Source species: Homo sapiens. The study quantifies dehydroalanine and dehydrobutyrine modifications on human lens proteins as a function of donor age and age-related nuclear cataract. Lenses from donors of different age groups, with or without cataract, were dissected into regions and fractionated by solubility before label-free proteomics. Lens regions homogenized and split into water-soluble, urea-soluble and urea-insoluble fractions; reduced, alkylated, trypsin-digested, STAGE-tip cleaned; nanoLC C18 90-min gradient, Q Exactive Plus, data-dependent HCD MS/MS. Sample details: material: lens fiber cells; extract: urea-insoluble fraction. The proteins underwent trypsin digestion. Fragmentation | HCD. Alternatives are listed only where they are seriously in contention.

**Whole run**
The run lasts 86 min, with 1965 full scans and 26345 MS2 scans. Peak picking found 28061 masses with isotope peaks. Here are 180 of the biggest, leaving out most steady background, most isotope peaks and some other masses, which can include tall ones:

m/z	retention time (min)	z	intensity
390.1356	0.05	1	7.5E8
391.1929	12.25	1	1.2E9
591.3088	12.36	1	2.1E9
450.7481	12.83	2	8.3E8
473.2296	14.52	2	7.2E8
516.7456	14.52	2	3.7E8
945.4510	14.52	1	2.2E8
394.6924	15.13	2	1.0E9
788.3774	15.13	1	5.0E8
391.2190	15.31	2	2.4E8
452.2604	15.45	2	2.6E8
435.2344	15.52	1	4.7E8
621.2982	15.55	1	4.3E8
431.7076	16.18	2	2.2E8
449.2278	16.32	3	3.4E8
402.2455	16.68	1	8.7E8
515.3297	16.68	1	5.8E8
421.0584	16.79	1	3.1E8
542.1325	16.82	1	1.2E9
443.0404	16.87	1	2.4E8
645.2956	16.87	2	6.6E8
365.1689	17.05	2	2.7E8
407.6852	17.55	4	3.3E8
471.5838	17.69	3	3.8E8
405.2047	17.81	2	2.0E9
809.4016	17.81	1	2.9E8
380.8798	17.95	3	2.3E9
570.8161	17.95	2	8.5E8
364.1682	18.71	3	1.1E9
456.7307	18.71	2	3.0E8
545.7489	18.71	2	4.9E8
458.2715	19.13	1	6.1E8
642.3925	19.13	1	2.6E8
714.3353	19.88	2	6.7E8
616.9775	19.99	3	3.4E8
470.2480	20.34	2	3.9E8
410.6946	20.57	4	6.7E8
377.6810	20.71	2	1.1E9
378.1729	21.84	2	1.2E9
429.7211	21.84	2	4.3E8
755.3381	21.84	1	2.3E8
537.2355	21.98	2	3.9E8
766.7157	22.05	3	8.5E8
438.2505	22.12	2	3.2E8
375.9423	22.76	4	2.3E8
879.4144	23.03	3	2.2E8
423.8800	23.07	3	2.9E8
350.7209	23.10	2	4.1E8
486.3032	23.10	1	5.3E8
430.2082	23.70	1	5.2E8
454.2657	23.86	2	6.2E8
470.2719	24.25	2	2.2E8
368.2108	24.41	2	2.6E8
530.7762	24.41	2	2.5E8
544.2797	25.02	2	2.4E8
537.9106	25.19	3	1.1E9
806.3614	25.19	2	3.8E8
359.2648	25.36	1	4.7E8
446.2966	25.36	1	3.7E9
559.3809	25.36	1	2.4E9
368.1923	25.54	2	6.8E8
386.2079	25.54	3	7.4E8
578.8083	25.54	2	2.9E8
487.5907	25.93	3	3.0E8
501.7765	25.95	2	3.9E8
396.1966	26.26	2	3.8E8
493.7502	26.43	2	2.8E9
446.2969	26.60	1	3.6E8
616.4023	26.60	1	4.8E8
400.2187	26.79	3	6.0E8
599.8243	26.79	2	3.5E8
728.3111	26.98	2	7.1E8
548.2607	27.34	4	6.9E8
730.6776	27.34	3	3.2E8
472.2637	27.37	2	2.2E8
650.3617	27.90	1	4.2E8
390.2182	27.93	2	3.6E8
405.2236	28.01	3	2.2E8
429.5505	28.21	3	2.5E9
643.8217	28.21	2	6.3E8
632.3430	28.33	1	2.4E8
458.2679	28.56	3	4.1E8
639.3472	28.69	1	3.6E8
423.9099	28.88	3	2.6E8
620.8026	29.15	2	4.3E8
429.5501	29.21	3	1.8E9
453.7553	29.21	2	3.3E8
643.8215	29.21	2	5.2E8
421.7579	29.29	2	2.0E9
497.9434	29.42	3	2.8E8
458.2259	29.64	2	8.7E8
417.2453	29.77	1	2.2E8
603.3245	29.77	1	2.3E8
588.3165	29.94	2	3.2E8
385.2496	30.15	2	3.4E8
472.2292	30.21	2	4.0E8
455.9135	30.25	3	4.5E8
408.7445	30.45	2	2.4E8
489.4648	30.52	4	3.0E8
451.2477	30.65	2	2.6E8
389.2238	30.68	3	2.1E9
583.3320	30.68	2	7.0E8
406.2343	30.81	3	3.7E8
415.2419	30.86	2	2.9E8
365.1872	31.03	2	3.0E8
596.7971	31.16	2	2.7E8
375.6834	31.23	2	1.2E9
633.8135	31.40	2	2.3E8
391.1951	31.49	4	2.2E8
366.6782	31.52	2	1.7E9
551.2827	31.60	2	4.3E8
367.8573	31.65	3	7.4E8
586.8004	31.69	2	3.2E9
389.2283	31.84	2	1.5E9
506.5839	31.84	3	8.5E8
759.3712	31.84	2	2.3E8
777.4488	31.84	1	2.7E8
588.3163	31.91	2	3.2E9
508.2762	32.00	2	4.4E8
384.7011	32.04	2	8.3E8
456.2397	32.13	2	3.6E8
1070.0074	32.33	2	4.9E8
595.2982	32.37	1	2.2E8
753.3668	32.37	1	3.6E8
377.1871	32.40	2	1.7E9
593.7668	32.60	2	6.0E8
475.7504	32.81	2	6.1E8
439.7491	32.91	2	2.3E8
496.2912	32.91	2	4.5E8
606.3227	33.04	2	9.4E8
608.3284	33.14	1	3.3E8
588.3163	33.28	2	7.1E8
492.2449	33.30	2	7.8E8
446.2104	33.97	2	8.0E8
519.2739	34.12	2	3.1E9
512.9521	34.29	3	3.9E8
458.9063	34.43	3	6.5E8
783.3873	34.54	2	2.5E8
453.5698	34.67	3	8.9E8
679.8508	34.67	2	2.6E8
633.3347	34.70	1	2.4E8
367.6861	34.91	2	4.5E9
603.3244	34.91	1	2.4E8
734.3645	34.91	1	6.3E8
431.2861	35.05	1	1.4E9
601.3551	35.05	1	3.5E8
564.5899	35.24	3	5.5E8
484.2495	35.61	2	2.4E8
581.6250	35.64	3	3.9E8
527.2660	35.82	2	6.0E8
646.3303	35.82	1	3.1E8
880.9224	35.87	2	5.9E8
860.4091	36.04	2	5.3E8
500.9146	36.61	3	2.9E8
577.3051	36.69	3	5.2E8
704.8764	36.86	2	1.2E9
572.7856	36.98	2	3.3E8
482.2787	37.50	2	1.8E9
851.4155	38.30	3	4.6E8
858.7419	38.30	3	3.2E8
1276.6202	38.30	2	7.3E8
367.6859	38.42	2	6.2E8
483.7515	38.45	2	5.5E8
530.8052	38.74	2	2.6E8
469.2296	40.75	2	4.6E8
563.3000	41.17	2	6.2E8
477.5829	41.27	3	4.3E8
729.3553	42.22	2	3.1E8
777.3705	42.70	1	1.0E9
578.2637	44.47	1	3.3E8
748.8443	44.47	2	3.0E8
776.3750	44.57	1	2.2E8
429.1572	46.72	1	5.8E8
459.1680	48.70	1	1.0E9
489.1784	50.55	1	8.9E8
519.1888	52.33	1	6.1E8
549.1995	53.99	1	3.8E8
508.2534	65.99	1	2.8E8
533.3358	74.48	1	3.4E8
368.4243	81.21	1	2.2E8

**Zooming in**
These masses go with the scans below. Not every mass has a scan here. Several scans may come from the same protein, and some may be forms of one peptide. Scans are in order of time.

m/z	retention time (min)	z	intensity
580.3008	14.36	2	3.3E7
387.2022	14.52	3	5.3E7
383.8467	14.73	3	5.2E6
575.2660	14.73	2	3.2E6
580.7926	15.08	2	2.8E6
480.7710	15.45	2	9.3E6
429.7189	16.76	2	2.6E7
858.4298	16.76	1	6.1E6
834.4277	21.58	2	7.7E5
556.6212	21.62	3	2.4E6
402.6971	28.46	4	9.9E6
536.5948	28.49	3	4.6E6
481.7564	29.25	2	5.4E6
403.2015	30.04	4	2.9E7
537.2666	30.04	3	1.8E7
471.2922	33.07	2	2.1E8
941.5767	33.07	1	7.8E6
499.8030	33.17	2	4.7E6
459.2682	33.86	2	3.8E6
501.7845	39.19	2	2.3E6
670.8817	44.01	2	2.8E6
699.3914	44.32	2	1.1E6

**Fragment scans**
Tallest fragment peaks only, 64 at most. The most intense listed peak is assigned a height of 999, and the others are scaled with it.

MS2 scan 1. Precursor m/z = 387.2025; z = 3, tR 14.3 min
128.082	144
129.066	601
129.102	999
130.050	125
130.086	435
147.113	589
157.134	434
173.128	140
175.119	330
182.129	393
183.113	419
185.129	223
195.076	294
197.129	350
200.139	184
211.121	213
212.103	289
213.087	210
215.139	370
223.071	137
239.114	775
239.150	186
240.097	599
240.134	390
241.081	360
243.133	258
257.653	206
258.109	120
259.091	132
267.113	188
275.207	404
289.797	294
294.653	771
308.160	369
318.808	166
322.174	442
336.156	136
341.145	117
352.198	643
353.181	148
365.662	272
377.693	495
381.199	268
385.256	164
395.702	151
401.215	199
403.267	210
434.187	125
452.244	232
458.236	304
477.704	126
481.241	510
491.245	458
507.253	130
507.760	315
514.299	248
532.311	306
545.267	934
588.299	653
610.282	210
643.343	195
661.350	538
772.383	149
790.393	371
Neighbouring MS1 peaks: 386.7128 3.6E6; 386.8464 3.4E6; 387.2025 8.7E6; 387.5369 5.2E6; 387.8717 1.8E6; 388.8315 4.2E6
Assigned peaks: 129.102 (y1-H2O), 239.114 (b2-H2O), 352.198 (b3-H2O), 240.097 (b2-NH3), 147.113 (y1), 661.350 (y5), 481.241 (b4-H2O), 322.174 (y5-H2O++), 130.086 (y1-NH3), 275.207 (y2), 790.393 (y6), 507.760 (y8-NH3++), 532.311 (y4), 381.199 (parent-H2O+++), 514.299 (y4-H2O), 452.244 (y7++), 610.282 (b5-H2O), 403.267 (y3), 257.653 (y4-H2O++), 643.343 (y5-H2O), 385.256 (y3-H2O), 395.702 (y6++), 772.383 (y6-H2O), 353.181 (b3-NH3), 507.253 (b8++)
Assignment: QQLEEEQKK
Confidence: 99%

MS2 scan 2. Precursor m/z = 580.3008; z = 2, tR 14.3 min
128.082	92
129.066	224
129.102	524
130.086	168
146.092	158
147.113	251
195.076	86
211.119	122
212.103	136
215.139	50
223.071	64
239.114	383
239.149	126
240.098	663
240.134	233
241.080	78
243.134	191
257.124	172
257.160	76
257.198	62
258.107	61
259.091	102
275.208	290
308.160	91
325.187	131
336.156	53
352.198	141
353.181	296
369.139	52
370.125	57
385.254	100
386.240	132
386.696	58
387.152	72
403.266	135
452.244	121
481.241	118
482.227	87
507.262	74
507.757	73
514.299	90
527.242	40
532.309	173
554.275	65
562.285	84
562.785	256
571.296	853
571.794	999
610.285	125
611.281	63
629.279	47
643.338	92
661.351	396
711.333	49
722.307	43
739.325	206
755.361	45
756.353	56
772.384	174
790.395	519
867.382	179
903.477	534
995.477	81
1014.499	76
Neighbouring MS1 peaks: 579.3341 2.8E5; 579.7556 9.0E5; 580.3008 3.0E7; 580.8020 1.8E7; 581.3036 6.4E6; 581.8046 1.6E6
The same neutral mass as scan 1, in a different charge state and at about the same time. Shared peaks include scan 1's y1, y2, y3, y4, y5, y6 and y7++.
Assigned peaks: 571.794 (parent-NH3++), 571.296 (parent-H2O++), 240.098 (b2-NH3), 903.477 (y7), 129.102 (y1-H2O), 790.395 (y6), 661.351 (y5), 239.114 (b2-H2O), 353.181 (b3-NH3), 275.208 (y2), 147.113 (y1), 739.325 (b6-H2O), 243.134 (internal-LE), 867.382 (b7-H2O), 772.384 (y6-H2O), 532.309 (y4), 257.124 (b2), 130.086 (y1-NH3), 352.198 (b3-H2O), 403.266 (y3), 386.240 (y3-NH3), 610.285 (b5-H2O), 452.244 (y7++), 481.241 (b4-H2O), 259.091 (internal-EE), 385.254 (y3-H2O), 643.338 (y5-H2O), 514.299 (y4-H2O), 482.227 (b4-NH3), 995.477 (b8-H2O), 241.080 (internal-EE-H2O), 257.160 (internal-QK), 507.262 (y8-H2O++), 507.757 (y8-NH3++), 387.152 (internal-EEQ), 257.198 (y2-H2O), 258.107 (internal-EQ), 386.696 (y6-H2O++), 369.139 (internal-EEQ-H2O), 215.139 (internal-LE-CO)
Assignment: QQLEEEQKK
Confidence: 99%

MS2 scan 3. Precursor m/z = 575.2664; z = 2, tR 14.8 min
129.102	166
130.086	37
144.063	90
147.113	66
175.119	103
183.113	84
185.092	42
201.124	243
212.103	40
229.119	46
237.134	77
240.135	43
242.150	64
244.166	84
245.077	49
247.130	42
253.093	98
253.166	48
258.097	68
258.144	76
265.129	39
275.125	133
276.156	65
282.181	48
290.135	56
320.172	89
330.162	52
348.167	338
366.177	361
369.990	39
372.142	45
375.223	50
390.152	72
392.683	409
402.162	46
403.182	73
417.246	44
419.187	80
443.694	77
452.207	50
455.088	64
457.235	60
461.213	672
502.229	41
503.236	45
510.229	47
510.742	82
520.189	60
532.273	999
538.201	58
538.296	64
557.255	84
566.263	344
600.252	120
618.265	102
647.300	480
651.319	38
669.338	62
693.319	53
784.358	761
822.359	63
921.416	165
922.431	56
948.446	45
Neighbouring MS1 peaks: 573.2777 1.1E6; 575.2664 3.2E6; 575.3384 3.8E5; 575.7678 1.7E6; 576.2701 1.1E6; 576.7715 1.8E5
Assigned peaks: 532.273 (y4), 784.358 (y6), 461.213 (y7++), 647.300 (y5), 392.683 (y6++), 366.177 (b3), 566.263 (parent-H2O++), 348.167 (b3-H2O), 201.124 (a2), 921.416 (y7), 275.125 (internal-HH), 600.252 (b5-H2O), 618.265 (b5), 253.093 (internal-HD), 510.742 (y8++), 419.187 (y3), 237.134 (internal-VH), 390.152 (internal-HHD), 452.207 (y7-H2O++), 245.077 (y2-H2O), 229.119 (b2), 402.162 (y3-NH3), 503.236 (b4), 247.130 (internal-HH-CO), 502.229 (y8-NH3++)
Assignment: EVHHDIRED
Confidence: 99%

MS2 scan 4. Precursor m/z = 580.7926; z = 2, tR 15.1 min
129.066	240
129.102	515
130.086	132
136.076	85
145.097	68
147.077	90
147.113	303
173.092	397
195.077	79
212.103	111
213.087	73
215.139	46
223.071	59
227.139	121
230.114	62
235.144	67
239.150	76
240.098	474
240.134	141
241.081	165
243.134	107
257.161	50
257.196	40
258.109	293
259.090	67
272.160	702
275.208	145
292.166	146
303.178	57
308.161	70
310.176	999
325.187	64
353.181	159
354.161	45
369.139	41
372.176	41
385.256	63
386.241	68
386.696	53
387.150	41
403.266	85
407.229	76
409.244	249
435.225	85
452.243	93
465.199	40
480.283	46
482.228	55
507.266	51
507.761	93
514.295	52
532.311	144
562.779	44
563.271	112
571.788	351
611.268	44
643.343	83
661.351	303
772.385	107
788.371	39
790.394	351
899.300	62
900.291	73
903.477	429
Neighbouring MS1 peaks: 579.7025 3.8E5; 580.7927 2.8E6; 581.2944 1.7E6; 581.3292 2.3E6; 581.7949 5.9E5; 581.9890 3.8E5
Compared with scan 2, this peptide measures about 0.98 Da heavier. Shared peaks include that scan's y1, y2, y3, y4, y5, y6, y7 and y7++. Moved by the same mass: that scan's b2 to 258.109.
Assigned peaks: 129.102 (y1-H2O), 240.098 (b2-H2O), 903.477 (y7), 790.394 (y6), 571.788 (parent-H2O++), 147.113 (y1), 661.351 (y5), 258.109 (b2), 241.081 (b2-NH3), 353.181 (b3-H2O), 275.208 (y2), 532.311 (y4), 130.086 (y1-NH3), 772.385 (y6-H2O), 243.134 (internal-LE), 507.761 (y8-NH3++), 452.243 (y7++), 403.266 (y3), 643.343 (y5-H2O), 386.241 (y3-NH3), 259.090 (internal-EE), 385.256 (y3-H2O), 230.114 (a2), 482.228 (b4-H2O), 386.696 (y6-H2O++), 514.295 (y4-H2O), 507.266 (y8-H2O++), 257.161 (internal-QK), 215.139 (internal-LE-CO), 611.268 (b5-H2O), 372.176 (internal-LEE), 369.139 (internal-EEQ-H2O), 387.150 (internal-EEQ), 257.196 (y2-H2O)
Assignment: Q[+0.9840]QLEEEQKK
Confidence: 65%
Alternative assignments: QQ[+0.9840]LEEEQKK (30%)
Same sequence; the site is what is uncertain.

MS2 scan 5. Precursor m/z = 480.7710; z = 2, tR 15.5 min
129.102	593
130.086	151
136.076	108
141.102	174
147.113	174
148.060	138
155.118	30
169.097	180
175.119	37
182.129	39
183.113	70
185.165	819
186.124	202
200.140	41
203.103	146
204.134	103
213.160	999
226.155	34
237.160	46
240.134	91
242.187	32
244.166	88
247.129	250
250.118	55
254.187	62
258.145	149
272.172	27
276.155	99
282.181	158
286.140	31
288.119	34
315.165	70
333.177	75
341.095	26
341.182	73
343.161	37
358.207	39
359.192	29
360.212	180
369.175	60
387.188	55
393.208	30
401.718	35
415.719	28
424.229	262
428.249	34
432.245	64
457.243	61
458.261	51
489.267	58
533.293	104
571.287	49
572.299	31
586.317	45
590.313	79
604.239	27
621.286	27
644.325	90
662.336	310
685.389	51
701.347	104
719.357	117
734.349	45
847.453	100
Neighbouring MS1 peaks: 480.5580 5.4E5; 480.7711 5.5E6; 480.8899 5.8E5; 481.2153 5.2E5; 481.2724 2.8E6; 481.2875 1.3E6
Assigned peaks: 129.102 (y1-H2O), 147.113 (y1), 130.086 (y1-NH3), 258.145 (b2), 533.293 (y5), 701.347 (b7), 240.134 (b2-H2O), 644.325 (b6), 432.245 (y4), 685.389 (y7-H2O), 428.249 (b4), 242.187 (y2-H2O)
Assignment: KEAVTDGLK
Confidence: 55%
Alternative assignments: KLGESGEIK (30%)
Another sequence also explains some of the peaks.

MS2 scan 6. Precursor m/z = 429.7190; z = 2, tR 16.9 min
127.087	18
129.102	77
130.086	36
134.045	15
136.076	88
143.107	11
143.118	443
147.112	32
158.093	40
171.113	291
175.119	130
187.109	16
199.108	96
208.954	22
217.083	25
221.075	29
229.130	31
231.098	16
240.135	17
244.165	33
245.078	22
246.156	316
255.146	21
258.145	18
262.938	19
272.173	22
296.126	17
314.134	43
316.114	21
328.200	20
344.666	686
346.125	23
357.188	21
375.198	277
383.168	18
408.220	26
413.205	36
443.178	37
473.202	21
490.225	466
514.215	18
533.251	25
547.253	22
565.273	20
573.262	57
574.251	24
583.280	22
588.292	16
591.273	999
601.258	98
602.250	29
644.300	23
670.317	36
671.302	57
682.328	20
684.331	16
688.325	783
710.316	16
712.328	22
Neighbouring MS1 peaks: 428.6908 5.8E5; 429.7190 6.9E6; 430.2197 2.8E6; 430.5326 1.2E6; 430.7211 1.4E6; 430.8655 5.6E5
Assigned peaks: 591.273 (y5), 688.325 (y6), 344.666 (y6++), 490.225 (y4), 143.118 (a2), 246.156 (y2), 171.113 (b2), 375.198 (y3), 175.119 (y1), 199.108 (internal-PT), 573.262 (y5-H2O), 671.302 (y6-NH3), 314.134 (internal-PTD), 158.093 (y1-NH3), 443.178 (internal-PTDE), 413.205 (internal-VPTD), 670.317 (y6-H2O), 229.130 (y2-NH3), 217.083 (internal-TD), 574.251 (y5-NH3), 346.125 (internal-TDE), 245.078 (internal-DE), 316.114 (internal-DEA), 357.188 (y3-H2O), 473.202 (y4-NH3), 514.215 (internal-PTDEA), 296.126 (internal-PTD-H2O)
Assignment: AVPTDEAR
Confidence: 99%

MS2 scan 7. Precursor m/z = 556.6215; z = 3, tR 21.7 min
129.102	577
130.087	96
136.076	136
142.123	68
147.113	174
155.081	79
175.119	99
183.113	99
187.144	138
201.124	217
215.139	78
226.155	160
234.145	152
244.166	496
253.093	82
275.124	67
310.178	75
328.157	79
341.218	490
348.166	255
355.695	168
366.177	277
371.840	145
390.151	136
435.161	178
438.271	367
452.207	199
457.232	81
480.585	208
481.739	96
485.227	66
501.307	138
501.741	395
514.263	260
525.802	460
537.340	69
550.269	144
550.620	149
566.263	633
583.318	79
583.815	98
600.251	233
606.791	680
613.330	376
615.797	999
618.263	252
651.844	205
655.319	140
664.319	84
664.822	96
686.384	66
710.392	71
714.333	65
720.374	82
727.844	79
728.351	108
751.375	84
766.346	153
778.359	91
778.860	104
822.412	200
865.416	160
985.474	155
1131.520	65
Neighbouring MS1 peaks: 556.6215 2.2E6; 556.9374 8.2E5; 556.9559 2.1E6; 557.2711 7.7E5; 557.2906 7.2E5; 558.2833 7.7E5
Compared with scan 3, this peptide measures about 518.32 Da heavier. The peaks in common include that scan's b3 and b5. Moved by the same mass, divided by the ion's charge: that scan's y6++ to 651.844 (y11++ here), y7++ to 720.374 (y12++ here).
Assigned peaks: 615.797 (b10++), 606.791 (b10-H2O++), 566.263 (b9++), 129.102 (y1-H2O), 244.166 (y2), 341.218 (y3), 525.802 (y9++), 438.271 (y4), 366.177 (b3), 514.263 (internal-DIRE), 348.166 (b3-H2O), 618.263 (b5), 600.251 (b5-H2O), 201.124 (a2), 480.585 (y12+++), 651.844 (y11++), 147.113 (y1), 226.155 (y2-H2O), 550.620 (parent-H2O+++), 655.319 (b11-H2O++), 390.151 (internal-HHD), 583.815 (y10++ isotope), 664.822 (b11++ isotope), 130.087 (y1-NH3), 664.319 (b11++), 253.093 (internal-HD), 720.374 (y12++), 583.318 (y10++), 537.340 (y5), 275.124 (internal-HH), 485.227 (b4-H2O), 1131.520 (b9)
Assignment: EVHHDIREDVPPPK
Confidence: 99%

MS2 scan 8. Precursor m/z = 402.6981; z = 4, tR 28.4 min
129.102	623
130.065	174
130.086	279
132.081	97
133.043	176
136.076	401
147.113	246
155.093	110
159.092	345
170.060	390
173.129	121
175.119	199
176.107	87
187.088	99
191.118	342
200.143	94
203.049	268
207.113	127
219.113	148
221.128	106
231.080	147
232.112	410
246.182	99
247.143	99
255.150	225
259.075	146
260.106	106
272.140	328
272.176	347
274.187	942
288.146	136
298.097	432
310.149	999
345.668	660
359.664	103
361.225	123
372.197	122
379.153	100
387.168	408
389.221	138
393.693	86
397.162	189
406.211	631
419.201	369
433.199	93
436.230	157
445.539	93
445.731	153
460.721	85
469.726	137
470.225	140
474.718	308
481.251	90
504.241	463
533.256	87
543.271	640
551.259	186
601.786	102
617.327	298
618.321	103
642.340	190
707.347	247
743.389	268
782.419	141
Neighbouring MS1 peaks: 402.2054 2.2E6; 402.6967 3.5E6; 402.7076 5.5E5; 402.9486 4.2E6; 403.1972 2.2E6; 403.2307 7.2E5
Assigned peaks: 543.271 (y4), 406.211 (y3), 129.102 (y1-H2O), 387.168 (b3), 136.076 (imm(Y)), 272.140 (y4++), 474.718 (b8-H2O++), 130.086 (y1-NH3), 743.389 (y6), 147.113 (y1), 642.340 (y5), 133.043 (imm(C(cam))), 445.731 (y7++), 231.080 (a2), 259.075 (b2), 389.221 (internal-KPY), 372.197 (y6++), 359.664 (b6++), 601.786 (b10++), 246.182 (y2), 433.199 (b7++), 481.251 (y8++), 533.256 (b9++)
Assignment: M[+15.9949]E[-18.0106]KPYAFTVHC[+57.0215]VK
Confidence: 85%

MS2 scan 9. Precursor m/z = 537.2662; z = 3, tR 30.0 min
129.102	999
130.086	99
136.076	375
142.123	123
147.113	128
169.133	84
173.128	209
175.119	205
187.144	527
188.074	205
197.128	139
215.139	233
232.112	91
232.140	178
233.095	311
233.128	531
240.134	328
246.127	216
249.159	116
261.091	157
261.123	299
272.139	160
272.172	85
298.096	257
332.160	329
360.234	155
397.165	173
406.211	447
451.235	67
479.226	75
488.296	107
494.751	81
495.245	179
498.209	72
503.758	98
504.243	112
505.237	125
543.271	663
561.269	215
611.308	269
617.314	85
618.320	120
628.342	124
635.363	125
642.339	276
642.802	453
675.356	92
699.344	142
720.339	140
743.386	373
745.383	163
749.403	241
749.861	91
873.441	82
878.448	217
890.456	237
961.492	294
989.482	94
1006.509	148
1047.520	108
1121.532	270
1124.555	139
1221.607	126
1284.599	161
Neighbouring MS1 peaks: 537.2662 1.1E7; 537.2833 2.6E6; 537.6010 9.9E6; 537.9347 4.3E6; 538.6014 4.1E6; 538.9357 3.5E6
Against scan 8, this peptide measures about 2.01 Da heavier. The peaks in common include scan 8's y1, y3, y4, y4++, y5 and y6. Moved by the same mass: that scan's b2 to 261.091.
Assigned peaks: 129.102 (y1-H2O), 543.271 (y4), 406.211 (y3), 136.076 (imm(Y)), 743.386 (y6), 332.160 (internal-PYA), 233.095 (a2), 961.492 (y8), 642.339 (y5), 611.308 (y10++), 890.456 (y7), 397.165 (internal-VHC[+57.0215]), 272.139 (y4++), 261.091 (b2), 720.339 (b6), 1124.555 (y9), 147.113 (y1), 1221.607 (y10), 130.086 (y1-NH3), 675.356 (y11++), 479.226 (internal-PYAF)
Assignment: MEKPYAFTVHC[+57.0215]VK
Confidence: 99%
Further peaks fit a co-eluting peptide: ITIYDQENFQGKR (3+), giving 175.119 (y1), 215.139 (b2), 360.234 (y3), 488.296 (y4), 635.363 (y5), 749.403 (y6), 878.448 (y7), 1006.509 (y8), 1121.532 (y9), 1284.599 (y10)

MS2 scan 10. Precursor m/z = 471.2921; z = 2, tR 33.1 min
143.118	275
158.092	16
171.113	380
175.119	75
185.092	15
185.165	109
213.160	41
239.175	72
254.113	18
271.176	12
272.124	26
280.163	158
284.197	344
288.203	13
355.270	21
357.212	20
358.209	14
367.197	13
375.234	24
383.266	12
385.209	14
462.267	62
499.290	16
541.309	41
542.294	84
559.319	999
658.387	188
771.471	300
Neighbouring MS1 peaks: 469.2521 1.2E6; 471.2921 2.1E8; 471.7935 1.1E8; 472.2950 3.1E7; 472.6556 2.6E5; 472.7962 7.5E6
Assigned peaks: 559.319 (y5), 171.113 (b2), 284.197 (b3), 771.471 (y7), 143.118 (a2), 658.387 (y6), 280.163 (y5++), 185.165 (internal-VL-CO), 542.294 (y5-NH3), 175.119 (y1), 462.267 (y4), 541.309 (y5-H2O), 213.160 (internal-VL), 272.124 (internal-PSS), 375.234 (y3), 355.270 (a4), 254.113 (internal-PSS-H2O), 158.092 (y1-NH3), 185.092 (internal-PS), 358.209 (y3-NH3), 385.209 (internal-PSSL), 288.203 (y2), 271.176 (y2-NH3), 383.266 (b4)
Assignment: AVLVPSSLR
Confidence: 99%

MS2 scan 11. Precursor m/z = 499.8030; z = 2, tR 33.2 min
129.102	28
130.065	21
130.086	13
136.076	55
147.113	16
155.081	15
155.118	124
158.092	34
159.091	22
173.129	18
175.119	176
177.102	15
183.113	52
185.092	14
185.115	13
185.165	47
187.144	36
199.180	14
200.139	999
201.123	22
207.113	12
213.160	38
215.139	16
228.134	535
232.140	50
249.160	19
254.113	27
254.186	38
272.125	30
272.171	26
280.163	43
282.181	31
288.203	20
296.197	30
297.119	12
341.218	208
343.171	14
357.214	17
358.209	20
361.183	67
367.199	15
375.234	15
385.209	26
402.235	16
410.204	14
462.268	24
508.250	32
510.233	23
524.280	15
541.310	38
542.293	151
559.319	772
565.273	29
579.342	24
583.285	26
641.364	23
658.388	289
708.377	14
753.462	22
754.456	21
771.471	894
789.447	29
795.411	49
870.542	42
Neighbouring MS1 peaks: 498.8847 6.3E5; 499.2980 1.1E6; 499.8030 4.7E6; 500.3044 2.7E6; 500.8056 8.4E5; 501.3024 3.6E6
Against scan 10, this peptide measures about 57.02 Da heavier. Shared peaks include scan 10's y1, y2, y3, y4, y5, y5++, y6 and y7. Moved by the same mass: that scan's b2 to 228.134, b3 to 341.218.
Assigned peaks: 200.139 (a2), 771.471 (y7), 559.319 (y5), 228.134 (b2), 658.388 (y6), 341.218 (b3), 175.119 (y1), 542.293 (y5-NH3), 183.113 (internal-SL-H2O), 185.165 (internal-VL-CO), 280.163 (y5++), 870.542 (y8), 213.160 (internal-VL), 541.310 (y5-H2O), 158.092 (y1-NH3), 272.125 (internal-PSS), 254.113 (internal-PSS-H2O), 385.209 (internal-PSSL), 462.268 (y4), 641.364 (y6-NH3), 753.462 (y7-H2O), 201.123 (internal-SL), 288.203 (y2), 358.209 (y3-NH3), 173.129 (internal-SL-CO), 375.234 (y3), 185.092 (internal-PS)
Assignment: [+57.0215]-AVLVPSSLR
Confidence: 85%

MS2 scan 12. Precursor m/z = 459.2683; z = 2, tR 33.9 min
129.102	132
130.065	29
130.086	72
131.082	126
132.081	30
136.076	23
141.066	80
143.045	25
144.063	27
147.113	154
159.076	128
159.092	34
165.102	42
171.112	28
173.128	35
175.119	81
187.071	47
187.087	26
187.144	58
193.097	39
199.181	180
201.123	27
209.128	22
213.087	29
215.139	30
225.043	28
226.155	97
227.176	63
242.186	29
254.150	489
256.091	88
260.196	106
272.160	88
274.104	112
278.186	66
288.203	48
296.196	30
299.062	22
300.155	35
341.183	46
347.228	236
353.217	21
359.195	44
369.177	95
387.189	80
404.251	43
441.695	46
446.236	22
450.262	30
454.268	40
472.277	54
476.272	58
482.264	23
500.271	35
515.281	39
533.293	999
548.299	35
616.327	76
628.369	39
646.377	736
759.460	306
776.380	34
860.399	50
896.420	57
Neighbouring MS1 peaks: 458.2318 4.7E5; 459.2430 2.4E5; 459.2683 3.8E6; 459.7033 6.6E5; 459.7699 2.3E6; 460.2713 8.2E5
Assigned peaks: 533.293 (y5), 646.377 (y6), 254.150 (b3-H2O), 759.460 (y7), 347.228 (y3), 199.181 (internal-LL-CO), 147.113 (y1), 129.102 (y1-H2O), 159.076 (b2), 131.082 (a2), 274.104 (internal-GES), 260.196 (y2), 256.091 (internal-GES-H2O), 272.160 (b3), 141.066 (b2-H2O), 387.189 (internal-LGES), 130.086 (y1-NH3), 227.176 (internal-LL), 187.144 (internal-TL-CO), 476.272 (y4), 187.071 (internal-GE), 628.369 (y6-H2O), 515.281 (y5-H2O), 300.155 (internal-LGE), 173.128 (internal-SL-CO), 215.139 (internal-TL), 450.262 (parent-H2O++), 242.186 (y2-H2O), 171.112 (internal-LG), 201.123 (internal-SL)
Assignment: GTLLGESLK
Confidence: 99%

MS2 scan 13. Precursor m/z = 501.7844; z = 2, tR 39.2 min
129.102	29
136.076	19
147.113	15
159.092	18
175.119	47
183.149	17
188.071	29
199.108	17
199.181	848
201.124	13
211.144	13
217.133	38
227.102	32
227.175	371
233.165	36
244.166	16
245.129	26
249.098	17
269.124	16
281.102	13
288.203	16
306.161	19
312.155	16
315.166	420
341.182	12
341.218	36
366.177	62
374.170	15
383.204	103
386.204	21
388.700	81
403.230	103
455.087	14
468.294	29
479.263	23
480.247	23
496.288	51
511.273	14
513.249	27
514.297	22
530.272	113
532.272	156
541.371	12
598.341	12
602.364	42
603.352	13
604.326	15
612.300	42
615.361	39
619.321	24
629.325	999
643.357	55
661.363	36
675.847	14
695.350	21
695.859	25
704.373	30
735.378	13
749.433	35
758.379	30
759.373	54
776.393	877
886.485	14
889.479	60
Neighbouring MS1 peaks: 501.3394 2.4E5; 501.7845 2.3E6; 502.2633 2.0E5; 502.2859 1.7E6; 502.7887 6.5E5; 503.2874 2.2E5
Assigned peaks: 629.325 (y5), 776.393 (y6), 199.181 (a2), 315.166 (y5++), 227.175 (b2), 532.272 (y4), 530.272 (internal-FPER), 383.204 (internal-PER), 403.230 (y3), 388.700 (y6++), 889.479 (y7), 759.373 (y6-NH3), 496.288 (internal-PERI), 612.300 (y5-NH3), 217.133 (internal-FP-CO), 227.102 (internal-PE), 758.379 (y6-H2O), 245.129 (internal-FP), 386.204 (y3-NH3), 306.161 (y5-H2O++), 199.108 (internal-PE-CO), 374.170 (internal-FPE)
Assignment: LIFPERID
Confidence: 99%

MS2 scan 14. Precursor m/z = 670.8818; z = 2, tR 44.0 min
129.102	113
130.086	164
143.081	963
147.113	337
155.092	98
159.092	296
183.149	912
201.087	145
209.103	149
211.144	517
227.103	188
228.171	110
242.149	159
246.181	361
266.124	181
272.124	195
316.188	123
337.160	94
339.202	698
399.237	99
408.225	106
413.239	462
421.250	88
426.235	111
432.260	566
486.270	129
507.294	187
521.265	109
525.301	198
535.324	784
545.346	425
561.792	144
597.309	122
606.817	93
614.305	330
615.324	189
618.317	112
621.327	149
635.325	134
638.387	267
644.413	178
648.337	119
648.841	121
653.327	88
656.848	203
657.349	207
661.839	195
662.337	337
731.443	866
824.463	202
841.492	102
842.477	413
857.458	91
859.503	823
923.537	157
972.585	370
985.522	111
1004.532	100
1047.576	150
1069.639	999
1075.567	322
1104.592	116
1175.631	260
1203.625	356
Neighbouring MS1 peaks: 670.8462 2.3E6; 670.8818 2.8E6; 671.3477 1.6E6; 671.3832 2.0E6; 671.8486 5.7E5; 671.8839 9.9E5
Assigned peaks: 1069.639 (y9), 143.081 (b2), 183.149 (internal-PL-CO), 731.443 (y6), 859.503 (y7), 535.324 (y9++), 339.202 (internal-PLQ), 432.260 (y3), 211.144 (internal-PL), 545.346 (y4), 842.477 (y7-NH3), 972.585 (y8), 246.181 (y2), 147.113 (y1), 159.092 (imm(W)), 638.387 (internal-PLQSVL), 525.301 (internal-PLQSV), 272.124 (b3), 227.103 (internal-EP), 644.413 (y5), 130.086 (y1-NH3), 242.149 (internal-LQ), 201.087 (internal-AE), 486.270 (internal-SVLW), 129.102 (y1-H2O), 426.235 (internal-PLQS), 228.171 (y2-H2O), 841.492 (y7-H2O), 399.237 (internal-VLW), 421.250 (y7-H2O++)
Assignment: AAEPLQSVLWVK
Confidence: 99%

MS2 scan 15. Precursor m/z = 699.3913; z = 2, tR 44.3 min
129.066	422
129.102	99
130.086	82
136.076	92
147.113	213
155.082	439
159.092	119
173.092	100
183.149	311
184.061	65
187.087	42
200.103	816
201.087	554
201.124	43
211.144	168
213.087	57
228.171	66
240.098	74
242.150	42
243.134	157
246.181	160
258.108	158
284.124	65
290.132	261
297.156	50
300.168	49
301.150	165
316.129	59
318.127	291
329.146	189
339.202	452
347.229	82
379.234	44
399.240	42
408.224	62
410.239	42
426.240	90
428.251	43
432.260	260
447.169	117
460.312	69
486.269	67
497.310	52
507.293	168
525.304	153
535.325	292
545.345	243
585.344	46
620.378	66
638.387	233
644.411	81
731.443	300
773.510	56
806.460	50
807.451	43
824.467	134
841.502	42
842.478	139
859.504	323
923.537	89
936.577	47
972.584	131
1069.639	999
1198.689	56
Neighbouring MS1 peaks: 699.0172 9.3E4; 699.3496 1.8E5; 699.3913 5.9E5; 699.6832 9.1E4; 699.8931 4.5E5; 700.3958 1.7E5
Relative to scan 14, the neutral mass is about 57.02 Da heavier. The peaks in common include that scan's y3, y4, y5, y6, y7, y8, y9 and y9++. Shifted by that mass: scan 14's b2 to 200.103 (b3 here), b3 to 329.146 (b4 here).
Assigned peaks: 1069.639 (y9), 200.103 (b3), 201.087 (internal-AE), 339.202 (internal-PLQ), 129.066 (b2), 859.504 (y7), 183.149 (internal-PL-CO), 731.443 (y6), 535.325 (y9++), 432.260 (y3), 545.345 (y4), 638.387 (internal-PLQSVL), 147.113 (y1), 329.146 (b4), 211.144 (internal-PL), 301.150 (a4), 246.181 (y2), 525.304 (internal-PLQSV), 842.478 (y7-NH3), 972.584 (y8), 159.092 (imm(W)), 173.092 (internal-AE-CO), 129.102 (y1-H2O), 130.086 (y1-NH3), 644.411 (y5), 486.269 (internal-SVLW), 228.171 (y2-H2O), 1198.689 (y10), 300.168 (internal-LW), 428.251 (internal-LQSV), 399.240 (internal-VLW), 242.150 (internal-LQ)
Assignment: GAAEPLQSVLWVK
Confidence: 99%

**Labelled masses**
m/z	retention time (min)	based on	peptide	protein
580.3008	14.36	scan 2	QQLEEEQKK	CERK
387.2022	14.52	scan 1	QQLEEEQKK	CERK
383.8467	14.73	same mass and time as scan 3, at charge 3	EVHHDIRED	CXADR
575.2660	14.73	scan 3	EVHHDIRED	CXADR
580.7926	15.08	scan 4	Q[+0.9840]QLEEEQKK (site uncertain)	CERK
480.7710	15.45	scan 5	KEAVTDGLK (uncertain)	-
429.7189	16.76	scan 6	AVPTDEAR	RAB11B (or a close relative)
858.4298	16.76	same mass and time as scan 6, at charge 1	AVPTDEAR	RAB11B (or a close relative)
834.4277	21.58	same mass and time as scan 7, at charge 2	EVHHDIREDVPPPK	CXADR
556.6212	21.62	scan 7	EVHHDIREDVPPPK	CXADR
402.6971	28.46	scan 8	M[+15.9949]E[-18.0106]KPYAFTVHC[+57.0215]VK	CERK
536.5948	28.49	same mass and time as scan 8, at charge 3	M[+15.9949]E[-18.0106]KPYAFTVHC[+57.0215]VK	CERK
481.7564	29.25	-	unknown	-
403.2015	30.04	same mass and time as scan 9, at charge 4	MEKPYAFTVHC[+57.0215]VK	CERK
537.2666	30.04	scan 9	MEKPYAFTVHC[+57.0215]VK	CERK
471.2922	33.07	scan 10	AVLVPSSLR	CERK
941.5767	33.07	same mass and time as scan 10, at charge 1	AVLVPSSLR	CERK
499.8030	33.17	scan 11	[+57.0215]-AVLVPSSLR	CERK
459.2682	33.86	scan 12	GTLLGESLK	TIPRL
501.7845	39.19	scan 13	LIFPERID	TIPRL
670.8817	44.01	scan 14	AAEPLQSVLWVK	CERK
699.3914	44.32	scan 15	GAAEPLQSVLWVK	CERK

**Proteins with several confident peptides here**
- Scans 1, 2, 4, 8, 9, 10, 11, 14 and 15: 5 peptides of Ceramide kinase (CERK, Q8TCT0). These scans cover residues 5-17, 78-90, 224-232 and 359-367 of its 537 residues.
- Scans 3 and 7: 2 peptides of Coxsackievirus and adenovirus receptor (CXADR, P78310). These scans cover residues 272-285 of its 365 residues.
- Scans 12 and 13: 2 peptides of TIP41-like protein (TIPRL, O75663). These scans cover residues 118-126 and 252-259 of its 272 residues.